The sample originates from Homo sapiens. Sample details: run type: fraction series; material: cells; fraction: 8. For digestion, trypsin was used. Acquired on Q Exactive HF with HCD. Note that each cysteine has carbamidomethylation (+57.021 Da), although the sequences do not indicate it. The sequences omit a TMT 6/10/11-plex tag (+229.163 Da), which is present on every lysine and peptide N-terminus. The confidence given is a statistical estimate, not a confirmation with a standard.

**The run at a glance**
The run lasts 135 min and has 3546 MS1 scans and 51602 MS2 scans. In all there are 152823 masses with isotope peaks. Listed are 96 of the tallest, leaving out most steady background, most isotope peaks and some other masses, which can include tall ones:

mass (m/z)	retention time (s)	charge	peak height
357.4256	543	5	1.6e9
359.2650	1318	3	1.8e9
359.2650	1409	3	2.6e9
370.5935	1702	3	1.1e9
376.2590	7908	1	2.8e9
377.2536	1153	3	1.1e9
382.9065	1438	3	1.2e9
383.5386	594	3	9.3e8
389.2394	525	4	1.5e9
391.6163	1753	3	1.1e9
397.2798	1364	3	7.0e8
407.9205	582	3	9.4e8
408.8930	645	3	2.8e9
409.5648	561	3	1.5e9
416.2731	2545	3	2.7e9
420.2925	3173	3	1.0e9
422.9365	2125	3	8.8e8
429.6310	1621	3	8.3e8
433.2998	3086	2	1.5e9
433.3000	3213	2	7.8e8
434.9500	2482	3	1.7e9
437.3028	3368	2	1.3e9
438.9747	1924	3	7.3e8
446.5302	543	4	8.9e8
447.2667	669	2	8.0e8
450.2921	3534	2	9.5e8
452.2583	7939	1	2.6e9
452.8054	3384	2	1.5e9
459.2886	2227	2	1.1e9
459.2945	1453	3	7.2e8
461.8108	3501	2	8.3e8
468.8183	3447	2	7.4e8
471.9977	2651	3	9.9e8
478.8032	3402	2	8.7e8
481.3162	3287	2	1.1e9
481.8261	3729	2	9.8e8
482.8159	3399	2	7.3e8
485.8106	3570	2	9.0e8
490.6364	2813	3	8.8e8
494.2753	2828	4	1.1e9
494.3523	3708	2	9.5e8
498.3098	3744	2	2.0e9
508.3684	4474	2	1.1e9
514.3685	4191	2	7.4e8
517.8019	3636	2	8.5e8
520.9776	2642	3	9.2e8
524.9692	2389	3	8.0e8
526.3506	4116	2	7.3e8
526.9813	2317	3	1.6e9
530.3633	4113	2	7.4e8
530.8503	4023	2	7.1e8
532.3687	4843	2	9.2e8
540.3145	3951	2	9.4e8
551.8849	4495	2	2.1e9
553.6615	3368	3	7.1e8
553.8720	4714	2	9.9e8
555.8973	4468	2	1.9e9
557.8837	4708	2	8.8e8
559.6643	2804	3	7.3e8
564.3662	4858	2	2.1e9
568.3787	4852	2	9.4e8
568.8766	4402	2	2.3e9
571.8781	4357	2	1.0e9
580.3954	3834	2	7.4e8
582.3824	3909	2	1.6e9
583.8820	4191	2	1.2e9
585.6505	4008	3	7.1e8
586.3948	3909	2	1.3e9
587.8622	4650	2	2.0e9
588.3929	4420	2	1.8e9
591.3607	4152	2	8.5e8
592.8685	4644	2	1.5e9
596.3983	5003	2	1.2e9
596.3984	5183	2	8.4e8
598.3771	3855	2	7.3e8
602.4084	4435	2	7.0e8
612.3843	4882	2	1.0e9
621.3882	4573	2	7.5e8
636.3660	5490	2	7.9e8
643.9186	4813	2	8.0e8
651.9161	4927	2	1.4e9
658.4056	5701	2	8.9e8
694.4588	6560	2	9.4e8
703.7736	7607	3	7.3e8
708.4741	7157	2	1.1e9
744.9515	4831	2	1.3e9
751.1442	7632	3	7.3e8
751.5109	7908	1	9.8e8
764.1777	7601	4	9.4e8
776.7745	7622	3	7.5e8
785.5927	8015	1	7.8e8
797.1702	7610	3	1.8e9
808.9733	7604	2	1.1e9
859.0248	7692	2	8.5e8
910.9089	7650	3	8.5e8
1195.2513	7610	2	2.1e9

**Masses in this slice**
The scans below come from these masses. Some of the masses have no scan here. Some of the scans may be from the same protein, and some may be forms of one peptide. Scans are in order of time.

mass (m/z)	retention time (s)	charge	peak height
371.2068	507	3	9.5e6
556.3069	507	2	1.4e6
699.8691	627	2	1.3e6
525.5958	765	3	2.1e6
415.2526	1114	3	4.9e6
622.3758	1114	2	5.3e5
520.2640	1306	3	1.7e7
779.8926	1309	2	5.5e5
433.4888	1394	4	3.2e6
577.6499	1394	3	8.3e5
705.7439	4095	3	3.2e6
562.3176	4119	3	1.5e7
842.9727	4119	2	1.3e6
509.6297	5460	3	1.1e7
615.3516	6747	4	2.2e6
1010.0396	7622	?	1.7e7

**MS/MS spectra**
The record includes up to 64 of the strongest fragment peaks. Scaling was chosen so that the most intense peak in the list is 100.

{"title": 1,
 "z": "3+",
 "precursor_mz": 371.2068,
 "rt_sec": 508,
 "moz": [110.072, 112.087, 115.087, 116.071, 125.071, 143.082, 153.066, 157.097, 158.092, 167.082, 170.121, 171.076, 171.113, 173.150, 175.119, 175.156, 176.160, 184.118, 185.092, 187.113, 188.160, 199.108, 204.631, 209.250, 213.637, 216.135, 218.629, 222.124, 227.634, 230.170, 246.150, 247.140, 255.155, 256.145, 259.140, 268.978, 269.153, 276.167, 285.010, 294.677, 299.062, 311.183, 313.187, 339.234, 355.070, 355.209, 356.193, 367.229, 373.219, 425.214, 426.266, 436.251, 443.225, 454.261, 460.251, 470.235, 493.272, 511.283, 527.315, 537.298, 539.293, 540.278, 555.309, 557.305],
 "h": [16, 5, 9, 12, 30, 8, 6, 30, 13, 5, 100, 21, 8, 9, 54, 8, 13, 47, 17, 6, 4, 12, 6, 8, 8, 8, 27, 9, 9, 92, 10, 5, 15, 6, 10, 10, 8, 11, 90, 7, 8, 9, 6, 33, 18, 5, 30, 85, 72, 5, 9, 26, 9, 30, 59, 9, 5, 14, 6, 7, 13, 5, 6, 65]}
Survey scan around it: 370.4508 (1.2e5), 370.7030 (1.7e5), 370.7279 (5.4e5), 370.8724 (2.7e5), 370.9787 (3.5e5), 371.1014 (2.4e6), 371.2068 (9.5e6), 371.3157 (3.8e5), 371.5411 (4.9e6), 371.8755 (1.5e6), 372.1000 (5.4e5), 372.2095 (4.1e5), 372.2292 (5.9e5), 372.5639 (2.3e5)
Peak labels: y1 +R at 175.12; y2 +T at 276.17; y3 +P at 373.22; y3²⁺ at 187.11; y4 +S at 460.25; y5 +P at 557.31; b1 +H at 367.23; b1²⁺ at 184.12; b2 +S at 454.26; b2²⁺ at 227.63; b3 +T at 555.31; y1-NH3 at 158.09; y2-NH3 at 259.14; y3-H2O at 355.21; y3-NH3 at 356.19; y4-NH3 at 443.23; y5-H2O at 539.29; y5-NH3 at 540.28; b2-H2O at 436.25; b2-H2O²⁺ at 218.63; b3-H2O at 537.30; b3-H2O²⁺ at 269.15; a1 at 339.23; a2 at 426.27; a3 at 527.32; internal PS-CO at 157.10; internal PS-H2O at 167.08; internal TP-CO at 171.11; internal PS at 185.09; internal TP at 199.11; imm(H) at 110.07; imm(R-NH3) at 112.09; tag ion at 230.17
Sequence: HSTPSPTR
ID confidence: 99%
From: E3 SUMO-protein ligase RanBP2 (RANBP2, P49792)

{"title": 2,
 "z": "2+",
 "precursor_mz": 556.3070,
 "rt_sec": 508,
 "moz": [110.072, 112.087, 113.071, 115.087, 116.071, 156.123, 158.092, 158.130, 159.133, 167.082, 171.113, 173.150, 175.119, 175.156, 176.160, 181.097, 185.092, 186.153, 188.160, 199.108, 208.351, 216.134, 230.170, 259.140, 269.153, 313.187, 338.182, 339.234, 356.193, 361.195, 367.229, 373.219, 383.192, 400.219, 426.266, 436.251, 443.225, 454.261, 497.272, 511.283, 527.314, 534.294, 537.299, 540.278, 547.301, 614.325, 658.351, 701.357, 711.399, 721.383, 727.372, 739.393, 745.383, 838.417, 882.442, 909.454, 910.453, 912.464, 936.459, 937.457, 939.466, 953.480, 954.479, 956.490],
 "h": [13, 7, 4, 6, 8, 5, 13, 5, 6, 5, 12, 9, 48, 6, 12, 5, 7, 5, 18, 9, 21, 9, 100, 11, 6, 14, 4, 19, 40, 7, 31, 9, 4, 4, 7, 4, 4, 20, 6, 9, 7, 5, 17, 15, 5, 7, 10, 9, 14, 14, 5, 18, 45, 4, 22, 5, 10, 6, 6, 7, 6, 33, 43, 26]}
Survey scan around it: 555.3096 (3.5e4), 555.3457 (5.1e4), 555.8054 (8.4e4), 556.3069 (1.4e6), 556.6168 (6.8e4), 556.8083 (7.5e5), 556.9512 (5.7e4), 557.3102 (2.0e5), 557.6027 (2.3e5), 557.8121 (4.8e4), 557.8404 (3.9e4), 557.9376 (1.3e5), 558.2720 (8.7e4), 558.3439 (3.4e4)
Same neutral mass as scan 1, in a different charge state and at about the same time. Shared peaks include scan 1's b1, b2, y1 and y3.
Peak labels: y1 +R at 175.12; y3 +PT at 373.22; y6 +TPS at 658.35; y7 +S at 745.38; b1 +H at 367.23; b2 +S at 454.26; b5 +TPS at 739.39; y1-NH3 at 158.09; y2-NH3 at 259.14; y3-NH3 at 356.19; y4-NH3 at 443.23; y5-NH3 at 540.28; y7-H2O at 727.37; b2-H2O at 436.25; b3-H2O at 537.30; b5-H2O at 721.38; b5-H2O²⁺ at 361.20; a1 at 339.23; a2 at 426.27; a3 at 527.31; a5 at 711.40; p-H2O²⁺ at 547.30; internal PS-H2O at 167.08; internal TP-CO at 171.11; internal TP-H2O at 181.10; internal PS at 185.09; internal TP at 199.11; internal TPSP at 383.19; imm(H) at 110.07; imm(R-NH3) at 112.09; tag ion at 230.17
Sequence: HSTPSPTR
ID confidence: 95%
From: E3 SUMO-protein ligase RanBP2 (RANBP2, P49792)

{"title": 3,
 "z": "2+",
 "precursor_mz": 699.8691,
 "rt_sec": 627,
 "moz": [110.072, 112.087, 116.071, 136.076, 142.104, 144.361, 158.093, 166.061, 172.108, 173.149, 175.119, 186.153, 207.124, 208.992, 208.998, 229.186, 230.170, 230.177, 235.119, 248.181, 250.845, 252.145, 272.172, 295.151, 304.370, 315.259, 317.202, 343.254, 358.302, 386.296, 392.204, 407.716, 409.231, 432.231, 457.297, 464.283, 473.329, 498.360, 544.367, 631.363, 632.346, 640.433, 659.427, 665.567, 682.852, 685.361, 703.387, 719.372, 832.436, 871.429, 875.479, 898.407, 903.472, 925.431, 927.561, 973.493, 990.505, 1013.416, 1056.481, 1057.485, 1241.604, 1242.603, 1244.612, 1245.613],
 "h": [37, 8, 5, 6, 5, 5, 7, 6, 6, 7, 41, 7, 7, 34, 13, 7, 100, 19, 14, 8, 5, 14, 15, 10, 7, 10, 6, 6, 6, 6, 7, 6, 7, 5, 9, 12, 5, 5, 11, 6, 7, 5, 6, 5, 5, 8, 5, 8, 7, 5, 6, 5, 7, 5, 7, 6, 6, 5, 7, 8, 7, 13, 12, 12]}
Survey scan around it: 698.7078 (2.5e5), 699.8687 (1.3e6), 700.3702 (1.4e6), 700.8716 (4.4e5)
Peak labels: y1 +R at 175.12; y3 +PH at 409.23; y10 at 1056.48; b1 +L at 343.25; b2 +N at 457.30; b4 +SS at 631.36; b6 +NS at 832.44; b7 +A at 903.47; b8 +S at 990.51; y1-NH3 at 158.09; y2-NH3 at 295.15; y3-NH3 at 392.20; a1 at 315.26; a7 at 875.48; imm(H) at 110.07; imm(R-NH3) at 112.09; tag ion at 230.17; y10 13C at 1057.49
Sequence: LNSSNSASPHR
ID confidence: 99%
From: E3 SUMO-protein ligase RanBP2 (RANBP2, P49792)

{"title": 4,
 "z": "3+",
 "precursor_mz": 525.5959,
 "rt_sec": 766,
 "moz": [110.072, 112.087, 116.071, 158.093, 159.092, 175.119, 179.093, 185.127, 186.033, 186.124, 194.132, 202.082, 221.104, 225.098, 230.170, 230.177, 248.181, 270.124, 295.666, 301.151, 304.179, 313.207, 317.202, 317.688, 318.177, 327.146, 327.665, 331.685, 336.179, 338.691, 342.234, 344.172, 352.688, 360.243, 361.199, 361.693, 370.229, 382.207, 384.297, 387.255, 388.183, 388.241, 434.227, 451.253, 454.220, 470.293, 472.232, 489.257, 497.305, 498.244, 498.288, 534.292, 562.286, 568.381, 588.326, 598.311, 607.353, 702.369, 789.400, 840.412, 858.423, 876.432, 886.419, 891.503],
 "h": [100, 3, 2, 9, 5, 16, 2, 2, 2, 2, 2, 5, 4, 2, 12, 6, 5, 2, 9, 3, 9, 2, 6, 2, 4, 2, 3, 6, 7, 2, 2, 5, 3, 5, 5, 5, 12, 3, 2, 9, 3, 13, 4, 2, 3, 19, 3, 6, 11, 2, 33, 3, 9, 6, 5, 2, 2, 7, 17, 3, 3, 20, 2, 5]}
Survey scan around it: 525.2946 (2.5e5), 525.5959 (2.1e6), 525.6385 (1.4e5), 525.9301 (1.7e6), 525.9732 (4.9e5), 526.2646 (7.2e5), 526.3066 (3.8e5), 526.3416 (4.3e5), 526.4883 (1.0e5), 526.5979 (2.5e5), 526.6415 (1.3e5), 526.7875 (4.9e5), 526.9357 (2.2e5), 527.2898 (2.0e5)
Peak labels: y1 +R at 175.12; y2 +W at 361.20; y3 +Q at 489.26; y4 +V at 588.33; y5 +N at 702.37; y6 +S at 789.40; y7 +S at 876.43; b2 +M[Oxidation]G at 434.23; b3 +Q at 562.29; y1-NH3 at 158.09; y2-NH3 at 344.17; y3-NH3 at 472.23; y7-H2O at 858.42; y8-H2O²⁺ at 498.24; b2-CH4SO at 370.23; b3-CH4SO at 498.29; a3 at 534.29; internal SN at 202.08; internal HS at 225.10; internal SNV at 301.15; internal SSNV at 388.18; imm(H) at 110.07; imm(R-NH3) at 112.09; imm(W) at 159.09; tag ion at 230.17
Sequence: M[Oxidation]GQHSSNVQWR
ID confidence: 99%
From: E3 SUMO-protein ligase RanBP2 (RANBP2, P49792)

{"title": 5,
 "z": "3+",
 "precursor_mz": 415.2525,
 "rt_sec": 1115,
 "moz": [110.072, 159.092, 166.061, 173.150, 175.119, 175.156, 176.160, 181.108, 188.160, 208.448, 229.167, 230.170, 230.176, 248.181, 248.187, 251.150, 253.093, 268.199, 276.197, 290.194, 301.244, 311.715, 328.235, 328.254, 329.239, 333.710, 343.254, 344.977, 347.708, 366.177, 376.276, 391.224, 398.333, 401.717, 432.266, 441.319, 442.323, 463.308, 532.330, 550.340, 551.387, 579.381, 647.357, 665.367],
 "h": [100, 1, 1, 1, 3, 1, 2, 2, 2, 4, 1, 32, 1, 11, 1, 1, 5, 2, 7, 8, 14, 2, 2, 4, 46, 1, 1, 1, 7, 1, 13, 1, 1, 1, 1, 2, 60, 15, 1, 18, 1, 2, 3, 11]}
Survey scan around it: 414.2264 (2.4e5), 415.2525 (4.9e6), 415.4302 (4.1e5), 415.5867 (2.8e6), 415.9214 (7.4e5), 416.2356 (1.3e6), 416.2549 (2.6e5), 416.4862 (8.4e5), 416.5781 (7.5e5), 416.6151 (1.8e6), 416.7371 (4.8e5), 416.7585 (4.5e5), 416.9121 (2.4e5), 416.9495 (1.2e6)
Peak labels: y1 +K at 376.28; y2 +S at 463.31; y3 +S at 550.34; y4 +D at 665.37; y5²⁺ +H at 401.72; b1 +V at 329.24; b2 +L at 442.32; b3 +H at 579.38; b3²⁺ at 290.19; b4²⁺ +D at 347.71; b5²⁺ +S at 391.22; y3-H2O at 532.33; y4-H2O at 647.36; a1 at 301.24; a3 at 551.39; internal LH at 251.15; internal HD at 253.09; internal LHD at 366.18; imm(H) at 110.07; tag ion at 230.17
Sequence: VLHDSSK
ID confidence: 99%
From: Spliceosome associated factor 3, U4/U6 recycling protein (SART3, Q15020)

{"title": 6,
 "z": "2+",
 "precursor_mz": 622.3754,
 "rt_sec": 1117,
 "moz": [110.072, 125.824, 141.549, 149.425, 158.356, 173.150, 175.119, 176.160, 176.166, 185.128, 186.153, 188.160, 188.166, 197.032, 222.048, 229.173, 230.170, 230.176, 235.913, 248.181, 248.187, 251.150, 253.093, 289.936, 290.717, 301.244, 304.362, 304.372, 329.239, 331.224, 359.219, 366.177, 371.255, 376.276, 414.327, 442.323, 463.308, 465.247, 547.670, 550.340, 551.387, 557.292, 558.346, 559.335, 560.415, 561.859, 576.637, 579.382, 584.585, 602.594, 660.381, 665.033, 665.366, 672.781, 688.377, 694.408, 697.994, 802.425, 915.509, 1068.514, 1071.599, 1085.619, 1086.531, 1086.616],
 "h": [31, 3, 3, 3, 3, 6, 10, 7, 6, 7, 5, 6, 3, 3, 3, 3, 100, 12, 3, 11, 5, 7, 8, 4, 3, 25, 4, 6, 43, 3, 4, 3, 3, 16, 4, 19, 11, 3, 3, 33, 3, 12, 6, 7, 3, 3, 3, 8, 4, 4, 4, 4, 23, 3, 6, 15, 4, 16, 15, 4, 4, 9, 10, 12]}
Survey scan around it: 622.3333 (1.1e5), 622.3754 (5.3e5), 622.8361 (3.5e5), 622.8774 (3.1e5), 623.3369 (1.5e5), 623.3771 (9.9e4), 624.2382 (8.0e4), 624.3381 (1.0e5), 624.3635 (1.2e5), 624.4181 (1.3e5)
Same neutral mass as scan 5, at another charge and at about the same time. Shared peaks include that scan's b1, b2, b3, y1, y2, y3 and y4.
Peak labels: y1 +K at 376.28; y2 +S at 463.31; y3 +S at 550.34; y4 +D at 665.37; y5 +H at 802.43; y6 +L at 915.51; b1 +V at 329.24; b2 +L at 442.32; b3 +H at 579.38; b4 +D at 694.41; a1 at 301.24; a2 at 414.33; a3 at 551.39; internal LH at 251.15; internal HD at 253.09; internal LHD at 366.18; imm(H) at 110.07; tag ion at 230.17
Sequence: VLHDSSK
ID confidence: 99%
From: Spliceosome associated factor 3, U4/U6 recycling protein (SART3, Q15020)

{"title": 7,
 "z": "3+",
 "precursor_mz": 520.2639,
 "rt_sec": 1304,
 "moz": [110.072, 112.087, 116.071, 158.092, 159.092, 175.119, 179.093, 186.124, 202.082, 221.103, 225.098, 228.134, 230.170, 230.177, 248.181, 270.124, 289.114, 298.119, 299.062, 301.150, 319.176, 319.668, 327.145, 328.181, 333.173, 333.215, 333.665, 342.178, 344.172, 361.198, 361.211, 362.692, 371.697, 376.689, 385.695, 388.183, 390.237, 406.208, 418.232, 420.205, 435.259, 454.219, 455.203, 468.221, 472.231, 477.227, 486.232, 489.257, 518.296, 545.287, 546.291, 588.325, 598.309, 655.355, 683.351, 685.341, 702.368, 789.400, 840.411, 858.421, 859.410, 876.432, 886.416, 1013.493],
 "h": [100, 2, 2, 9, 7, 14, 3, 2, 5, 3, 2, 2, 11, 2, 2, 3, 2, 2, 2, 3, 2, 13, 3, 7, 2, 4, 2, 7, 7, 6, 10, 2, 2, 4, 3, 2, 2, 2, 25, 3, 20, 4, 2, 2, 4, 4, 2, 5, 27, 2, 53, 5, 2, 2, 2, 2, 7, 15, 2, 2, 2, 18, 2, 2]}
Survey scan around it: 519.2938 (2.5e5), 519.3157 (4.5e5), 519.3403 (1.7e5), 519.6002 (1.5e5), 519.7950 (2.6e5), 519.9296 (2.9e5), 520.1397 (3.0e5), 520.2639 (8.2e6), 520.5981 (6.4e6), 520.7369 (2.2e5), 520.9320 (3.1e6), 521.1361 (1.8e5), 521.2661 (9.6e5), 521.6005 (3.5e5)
Relative to scan 4, the neutral mass is about 16.00 Da lighter. Shared peaks include that scan's y1, y2, y3, y4, y5, y6 and y7. Moved by the same mass: that scan's b2 to 418.23, b3 to 546.29.
Peak labels: y1 +R at 175.12; y2 +W at 361.20; y3 +Q at 489.26; y4 +V at 588.33; y5 +N at 702.37; y6 +S at 789.40; y7 +S at 876.43; y8 +H at 1013.49; b1 +M at 361.21; b2 +G at 418.23; b3 +Q at 546.29; b4 +H at 683.35; b4²⁺ at 342.18; b5²⁺ +S at 385.70; b7²⁺ +SN at 486.23; y1-NH3 at 158.09; y2-NH3 at 344.17; y3-NH3 at 472.23; y5-NH3 at 685.34; y7-H2O at 858.42; y7-NH3 at 859.41; b4-H2O²⁺ at 333.17; b4-NH3²⁺ at 333.67; b5-H2O²⁺ at 376.69; b6-H2O²⁺ at 420.21; b7-H2O²⁺ at 477.23; a1 at 333.22; a2 at 390.24; a3 at 518.30; a4 at 655.36; internal SN at 202.08; internal HS at 225.10; internal VQ at 228.13; internal SSN at 289.11; internal SNV at 301.15; internal SSNV at 388.18; imm(H) at 110.07; imm(R-NH3) at 112.09; imm(W) at 159.09; tag ion at 230.17
Sequence: MGQHSSNVQWR
ID confidence: 99%
From: E3 SUMO-protein ligase RanBP2 (RANBP2, P49792)

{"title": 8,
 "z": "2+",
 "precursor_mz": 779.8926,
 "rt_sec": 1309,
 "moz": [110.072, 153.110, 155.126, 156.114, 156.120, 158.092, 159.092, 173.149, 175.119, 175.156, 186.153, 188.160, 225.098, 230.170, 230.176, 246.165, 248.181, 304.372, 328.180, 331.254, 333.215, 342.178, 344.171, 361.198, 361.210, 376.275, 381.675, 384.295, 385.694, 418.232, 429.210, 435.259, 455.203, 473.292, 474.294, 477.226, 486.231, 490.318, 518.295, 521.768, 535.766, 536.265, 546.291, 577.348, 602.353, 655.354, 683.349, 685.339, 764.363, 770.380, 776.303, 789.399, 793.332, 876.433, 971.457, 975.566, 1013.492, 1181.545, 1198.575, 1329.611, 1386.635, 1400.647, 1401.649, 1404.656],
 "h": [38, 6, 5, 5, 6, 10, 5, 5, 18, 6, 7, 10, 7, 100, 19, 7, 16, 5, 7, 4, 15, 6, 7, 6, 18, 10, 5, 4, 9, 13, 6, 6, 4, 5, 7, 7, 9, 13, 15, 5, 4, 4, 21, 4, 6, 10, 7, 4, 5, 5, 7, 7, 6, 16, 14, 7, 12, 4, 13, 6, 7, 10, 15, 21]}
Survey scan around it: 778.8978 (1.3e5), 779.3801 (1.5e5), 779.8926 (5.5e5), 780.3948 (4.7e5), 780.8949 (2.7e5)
Same neutral mass as scan 7, at another charge and at about the same time. The peaks in common include scan 7's b4, b5²⁺, b7²⁺, y1, y2, y6, y7 and y8.
Peak labels: y1 +R at 175.12; y2 +W at 361.20; y6 at 789.40; y7 +S at 876.43; y8 +H at 1013.49; b1 +M at 361.21; b2 +G at 418.23; b3 +Q at 546.29; b4 +H at 683.35; b5 +S at 770.38; b5²⁺ at 385.69; b6²⁺ +S at 429.21; b7 +N at 971.46; b7²⁺ at 486.23; b8²⁺ +V at 535.77; b9 +Q at 1198.58; y1-NH3 at 158.09; y2-NH3 at 344.17; y5-NH3 at 685.34; b7-H2O²⁺ at 477.23; a1 at 333.22; a3 at 518.30; a4 at 655.35; internal HS at 225.10; internal NVQ at 342.18; imm(H) at 110.07; imm(W) at 159.09; tag ion at 230.17; b8²⁺ 13C at 536.27
Sequence: MGQHSSNVQWR
ID confidence: 99%
From: E3 SUMO-protein ligase RanBP2 (RANBP2, P49792)

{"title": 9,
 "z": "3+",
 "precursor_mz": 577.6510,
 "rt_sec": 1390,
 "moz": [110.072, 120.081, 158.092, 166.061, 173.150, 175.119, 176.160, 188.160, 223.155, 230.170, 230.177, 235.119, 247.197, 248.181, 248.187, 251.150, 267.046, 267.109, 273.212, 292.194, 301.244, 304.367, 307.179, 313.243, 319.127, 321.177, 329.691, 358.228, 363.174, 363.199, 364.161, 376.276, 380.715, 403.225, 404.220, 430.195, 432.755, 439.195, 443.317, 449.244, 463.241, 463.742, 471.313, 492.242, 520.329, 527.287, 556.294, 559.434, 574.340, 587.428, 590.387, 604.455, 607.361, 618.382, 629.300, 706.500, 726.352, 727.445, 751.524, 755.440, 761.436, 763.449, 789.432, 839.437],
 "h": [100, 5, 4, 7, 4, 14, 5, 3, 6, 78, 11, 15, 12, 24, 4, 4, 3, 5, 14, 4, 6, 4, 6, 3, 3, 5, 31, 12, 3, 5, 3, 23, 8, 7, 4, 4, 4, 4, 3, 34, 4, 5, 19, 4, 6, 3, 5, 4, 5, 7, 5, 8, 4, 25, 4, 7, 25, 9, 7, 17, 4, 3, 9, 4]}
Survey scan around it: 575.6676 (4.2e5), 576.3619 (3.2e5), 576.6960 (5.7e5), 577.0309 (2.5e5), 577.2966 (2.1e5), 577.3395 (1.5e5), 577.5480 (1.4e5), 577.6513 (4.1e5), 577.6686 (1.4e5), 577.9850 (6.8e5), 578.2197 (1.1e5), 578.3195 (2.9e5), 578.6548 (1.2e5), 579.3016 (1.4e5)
Peak labels: y1 +R at 175.12; y3 +TS at 363.20; y4 +E at 492.24; y5 +H at 629.30; y6 +P at 726.35; y7 +L at 839.44; b1 +Q at 358.23; b2 +L at 471.31; b3 +F at 618.38; b4 +H at 755.44; y1-NH3 at 158.09; a2 at 443.32; a3 at 590.39; a4 at 727.45; internal PHE at 364.16; imm(H) at 110.07; imm(F) at 120.08; tag ion at 230.17
Sequence: QLFHHLPHETSR
ID confidence: 99%
From: E3 SUMO-protein ligase RanBP2 (RANBP2, P49792)

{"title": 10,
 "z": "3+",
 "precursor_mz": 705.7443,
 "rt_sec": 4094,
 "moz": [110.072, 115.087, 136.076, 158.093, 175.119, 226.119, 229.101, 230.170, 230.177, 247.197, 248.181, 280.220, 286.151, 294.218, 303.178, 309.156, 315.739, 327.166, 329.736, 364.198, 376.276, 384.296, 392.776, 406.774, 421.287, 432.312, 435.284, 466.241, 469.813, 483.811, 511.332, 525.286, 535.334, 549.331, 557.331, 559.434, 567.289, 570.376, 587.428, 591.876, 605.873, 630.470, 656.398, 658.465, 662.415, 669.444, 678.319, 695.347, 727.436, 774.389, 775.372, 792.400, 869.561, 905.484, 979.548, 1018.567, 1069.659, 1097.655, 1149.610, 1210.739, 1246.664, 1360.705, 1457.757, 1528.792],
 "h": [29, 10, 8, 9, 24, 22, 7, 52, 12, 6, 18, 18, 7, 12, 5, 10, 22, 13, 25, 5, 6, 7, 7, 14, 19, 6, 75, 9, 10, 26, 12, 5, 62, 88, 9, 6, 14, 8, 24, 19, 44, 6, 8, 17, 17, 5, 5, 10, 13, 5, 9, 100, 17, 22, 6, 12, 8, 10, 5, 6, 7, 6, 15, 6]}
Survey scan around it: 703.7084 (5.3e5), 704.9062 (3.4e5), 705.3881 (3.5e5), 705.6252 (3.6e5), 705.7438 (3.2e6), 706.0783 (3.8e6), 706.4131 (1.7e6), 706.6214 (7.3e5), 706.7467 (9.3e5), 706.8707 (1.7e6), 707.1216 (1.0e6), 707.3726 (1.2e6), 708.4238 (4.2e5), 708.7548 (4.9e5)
Peak labels: y1 +R at 175.12; y3 +GA at 303.18; y4 +Y at 466.24; y5 +T at 567.29; y6 +Q at 695.35; y7 +P at 792.40; y8 +L at 905.48; y9 +L at 1018.57; y10 +M at 1149.61; y11 +P at 1246.66; y13 +GG at 1360.71; y14 +P at 1457.76; y15 +A at 1528.79; b1 +K at 587.43; b1²⁺ at 294.22; b2 +A at 658.47; b2²⁺ at 329.74; b4²⁺ +PG at 406.77; b5 +G at 869.56; b5²⁺ at 435.28; b6²⁺ +P at 483.81; b7 +M at 1097.66; b7²⁺ at 549.33; b8 +L at 1210.74; b8²⁺ at 605.87; b9²⁺ +L at 662.42; y1-NH3 at 158.09; y3-NH3 at 286.15; y6-NH3 at 678.32; y7-H2O at 774.39; y7-NH3 at 775.37; a1 at 559.43; a2 at 630.47; a7 at 1069.66; internal PQ at 226.12; internal PM at 229.10; internal PGGP at 309.16; internal PQT at 327.17; imm(Y) at 136.08; tag ion at 230.17
Sequence: KAPGGPMLLPQTYGAR
ID confidence: 99%
From: Spliceosome associated factor 3, U4/U6 recycling protein (SART3, Q15020)

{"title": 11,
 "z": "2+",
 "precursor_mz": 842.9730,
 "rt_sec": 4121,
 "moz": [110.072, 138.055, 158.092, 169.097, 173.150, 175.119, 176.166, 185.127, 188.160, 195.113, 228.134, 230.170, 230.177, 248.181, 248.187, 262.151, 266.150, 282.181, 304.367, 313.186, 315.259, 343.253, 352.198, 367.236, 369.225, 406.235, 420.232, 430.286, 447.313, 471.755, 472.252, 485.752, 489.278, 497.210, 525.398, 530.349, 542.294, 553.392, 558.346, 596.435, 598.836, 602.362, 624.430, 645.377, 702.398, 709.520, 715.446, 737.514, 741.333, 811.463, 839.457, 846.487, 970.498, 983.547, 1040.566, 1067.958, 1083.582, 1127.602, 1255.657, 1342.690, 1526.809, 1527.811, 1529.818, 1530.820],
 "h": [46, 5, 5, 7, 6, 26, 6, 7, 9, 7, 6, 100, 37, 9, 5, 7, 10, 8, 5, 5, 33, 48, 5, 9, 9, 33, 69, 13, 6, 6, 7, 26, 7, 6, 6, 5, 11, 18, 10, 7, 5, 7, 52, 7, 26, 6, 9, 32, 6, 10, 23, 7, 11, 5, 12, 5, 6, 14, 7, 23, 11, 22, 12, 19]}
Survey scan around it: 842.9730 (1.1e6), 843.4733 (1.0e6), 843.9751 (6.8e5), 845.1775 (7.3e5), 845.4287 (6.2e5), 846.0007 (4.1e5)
Peak labels: y1 +R at 175.12; y2 +S at 262.15; y4 +NL at 489.28; y5 +L at 602.36; y6 +L at 715.45; y7 +M at 846.49; y8 +H at 983.55; y9 +G at 1040.57; y10 +S at 1127.60; y11 +Q at 1255.66; y12 +S at 1342.69; b1 +L at 343.25; b2 +S at 430.29; b3 +Q at 558.35; b4 +S at 645.38; b5 +G at 702.40; b6 +H at 839.46; b6²⁺ at 420.23; b7 +M at 970.50; b7²⁺ at 485.75; b8 +L at 1083.58; b8²⁺ at 542.29; b9²⁺ +L at 598.84; y1-NH3 at 158.09; y4-NH3 at 472.25; a1 at 315.26; a3 at 530.35; a6 at 811.46; internal LN at 228.13; imm(H) at 110.07; tag ion at 230.17
Sequence: LSQSGHMLLNLSR
ID confidence: 99%
From: E3 SUMO-protein ligase RanBP2 (RANBP2, P49792) (or a close relative)

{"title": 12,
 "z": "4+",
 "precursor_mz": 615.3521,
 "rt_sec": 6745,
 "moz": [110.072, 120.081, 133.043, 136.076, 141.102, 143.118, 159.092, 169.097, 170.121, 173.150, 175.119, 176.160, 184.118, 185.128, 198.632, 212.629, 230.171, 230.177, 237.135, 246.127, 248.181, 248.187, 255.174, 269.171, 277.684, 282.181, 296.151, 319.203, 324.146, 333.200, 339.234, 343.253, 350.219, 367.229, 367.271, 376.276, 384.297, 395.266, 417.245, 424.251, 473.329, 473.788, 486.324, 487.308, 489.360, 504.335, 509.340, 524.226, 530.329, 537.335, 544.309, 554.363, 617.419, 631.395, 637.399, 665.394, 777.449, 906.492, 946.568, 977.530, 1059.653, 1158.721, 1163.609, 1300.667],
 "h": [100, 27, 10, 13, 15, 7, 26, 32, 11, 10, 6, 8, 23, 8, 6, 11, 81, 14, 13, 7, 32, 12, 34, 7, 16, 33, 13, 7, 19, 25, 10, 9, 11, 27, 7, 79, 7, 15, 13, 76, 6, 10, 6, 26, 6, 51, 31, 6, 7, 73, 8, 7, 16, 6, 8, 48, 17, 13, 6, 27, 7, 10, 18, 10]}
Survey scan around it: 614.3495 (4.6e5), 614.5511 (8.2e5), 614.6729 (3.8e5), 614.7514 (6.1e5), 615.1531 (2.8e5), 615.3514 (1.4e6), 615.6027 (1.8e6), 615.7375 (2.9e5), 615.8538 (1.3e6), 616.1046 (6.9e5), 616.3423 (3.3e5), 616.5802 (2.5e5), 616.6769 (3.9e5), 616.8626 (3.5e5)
Peak labels: y1 +K at 376.28; y2 +Q at 504.34; y3 +L at 617.42; y4 +C at 777.45; y5 +E at 906.49; y6 +A at 977.53; y7 +W at 1163.61; y8 +H at 1300.67; b1 +H at 367.23; b1²⁺ at 184.12; b2 +G at 424.25; b2²⁺ at 212.63; b3 +L at 537.34; b3²⁺ at 269.17; b4 +Q at 665.39; b4²⁺ at 333.20; b6²⁺ +PA at 417.25; b7 +L at 946.57; b7²⁺ at 473.79; b8 +L at 1059.65; b8²⁺ at 530.33; b9 +V at 1158.72; y2-H2O at 486.32; y2-NH3 at 487.31; a1 at 339.23; a3 at 509.34; a4 at 637.40; internal PA-CO at 141.10; internal PA at 169.10; internal AL at 185.13; internal VH at 237.14; internal PAL at 282.18; internal HW-CO at 296.15; internal HW at 324.15; internal LVH at 350.22; internal PALL at 395.27; internal HWAE at 524.23; internal PALLVH at 631.40; imm(H) at 110.07; imm(C(cam)) at 133.04; imm(W) at 159.09; tag ion at 230.17
Sequence: HGLQPALLVHWAECLQK
ID confidence: 99%
From: E3 SUMO-protein ligase RanBP2 (RANBP2, P49792)

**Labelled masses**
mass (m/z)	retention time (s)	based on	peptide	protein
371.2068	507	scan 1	HSTPSPTR	RANBP2
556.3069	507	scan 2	HSTPSPTR	RANBP2
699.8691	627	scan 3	LNSSNSASPHR	RANBP2
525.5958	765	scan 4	M[Oxidation]GQHSSNVQWR	RANBP2
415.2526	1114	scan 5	VLHDSSK	SART3
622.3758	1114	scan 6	VLHDSSK	SART3
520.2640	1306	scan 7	MGQHSSNVQWR	RANBP2
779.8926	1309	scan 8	MGQHSSNVQWR	RANBP2
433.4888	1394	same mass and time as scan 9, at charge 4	QLFHHLPHETSR	RANBP2
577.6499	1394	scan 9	QLFHHLPHETSR	RANBP2
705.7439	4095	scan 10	KAPGGPMLLPQTYGAR	SART3
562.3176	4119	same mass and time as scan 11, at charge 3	LSQSGHMLLNLSR	RANBP2 (or a close relative)
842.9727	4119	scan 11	LSQSGHMLLNLSR	RANBP2 (or a close relative)
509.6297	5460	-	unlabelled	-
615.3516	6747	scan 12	HGLQPALLVHWAECLQK	RANBP2
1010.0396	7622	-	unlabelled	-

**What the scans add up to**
- Scans 1, 2, 3, 4, 7, 8, 9, 11 and 12: 6 peptides of E3 SUMO-protein ligase RanBP2 (RANBP2, P49792). These scans cover residues 300-310, 351-363, 459-470, 568-584, 777-784 and 830-840 of its 3224 residues. 1 of the peptides could also come from a close relative.
- Scans 5, 6 and 10: 2 peptides of Spliceosome associated factor 3, U4/U6 recycling protein (SART3, Q15020). These scans cover residues 695-701 and 891-906 of its 963 residues.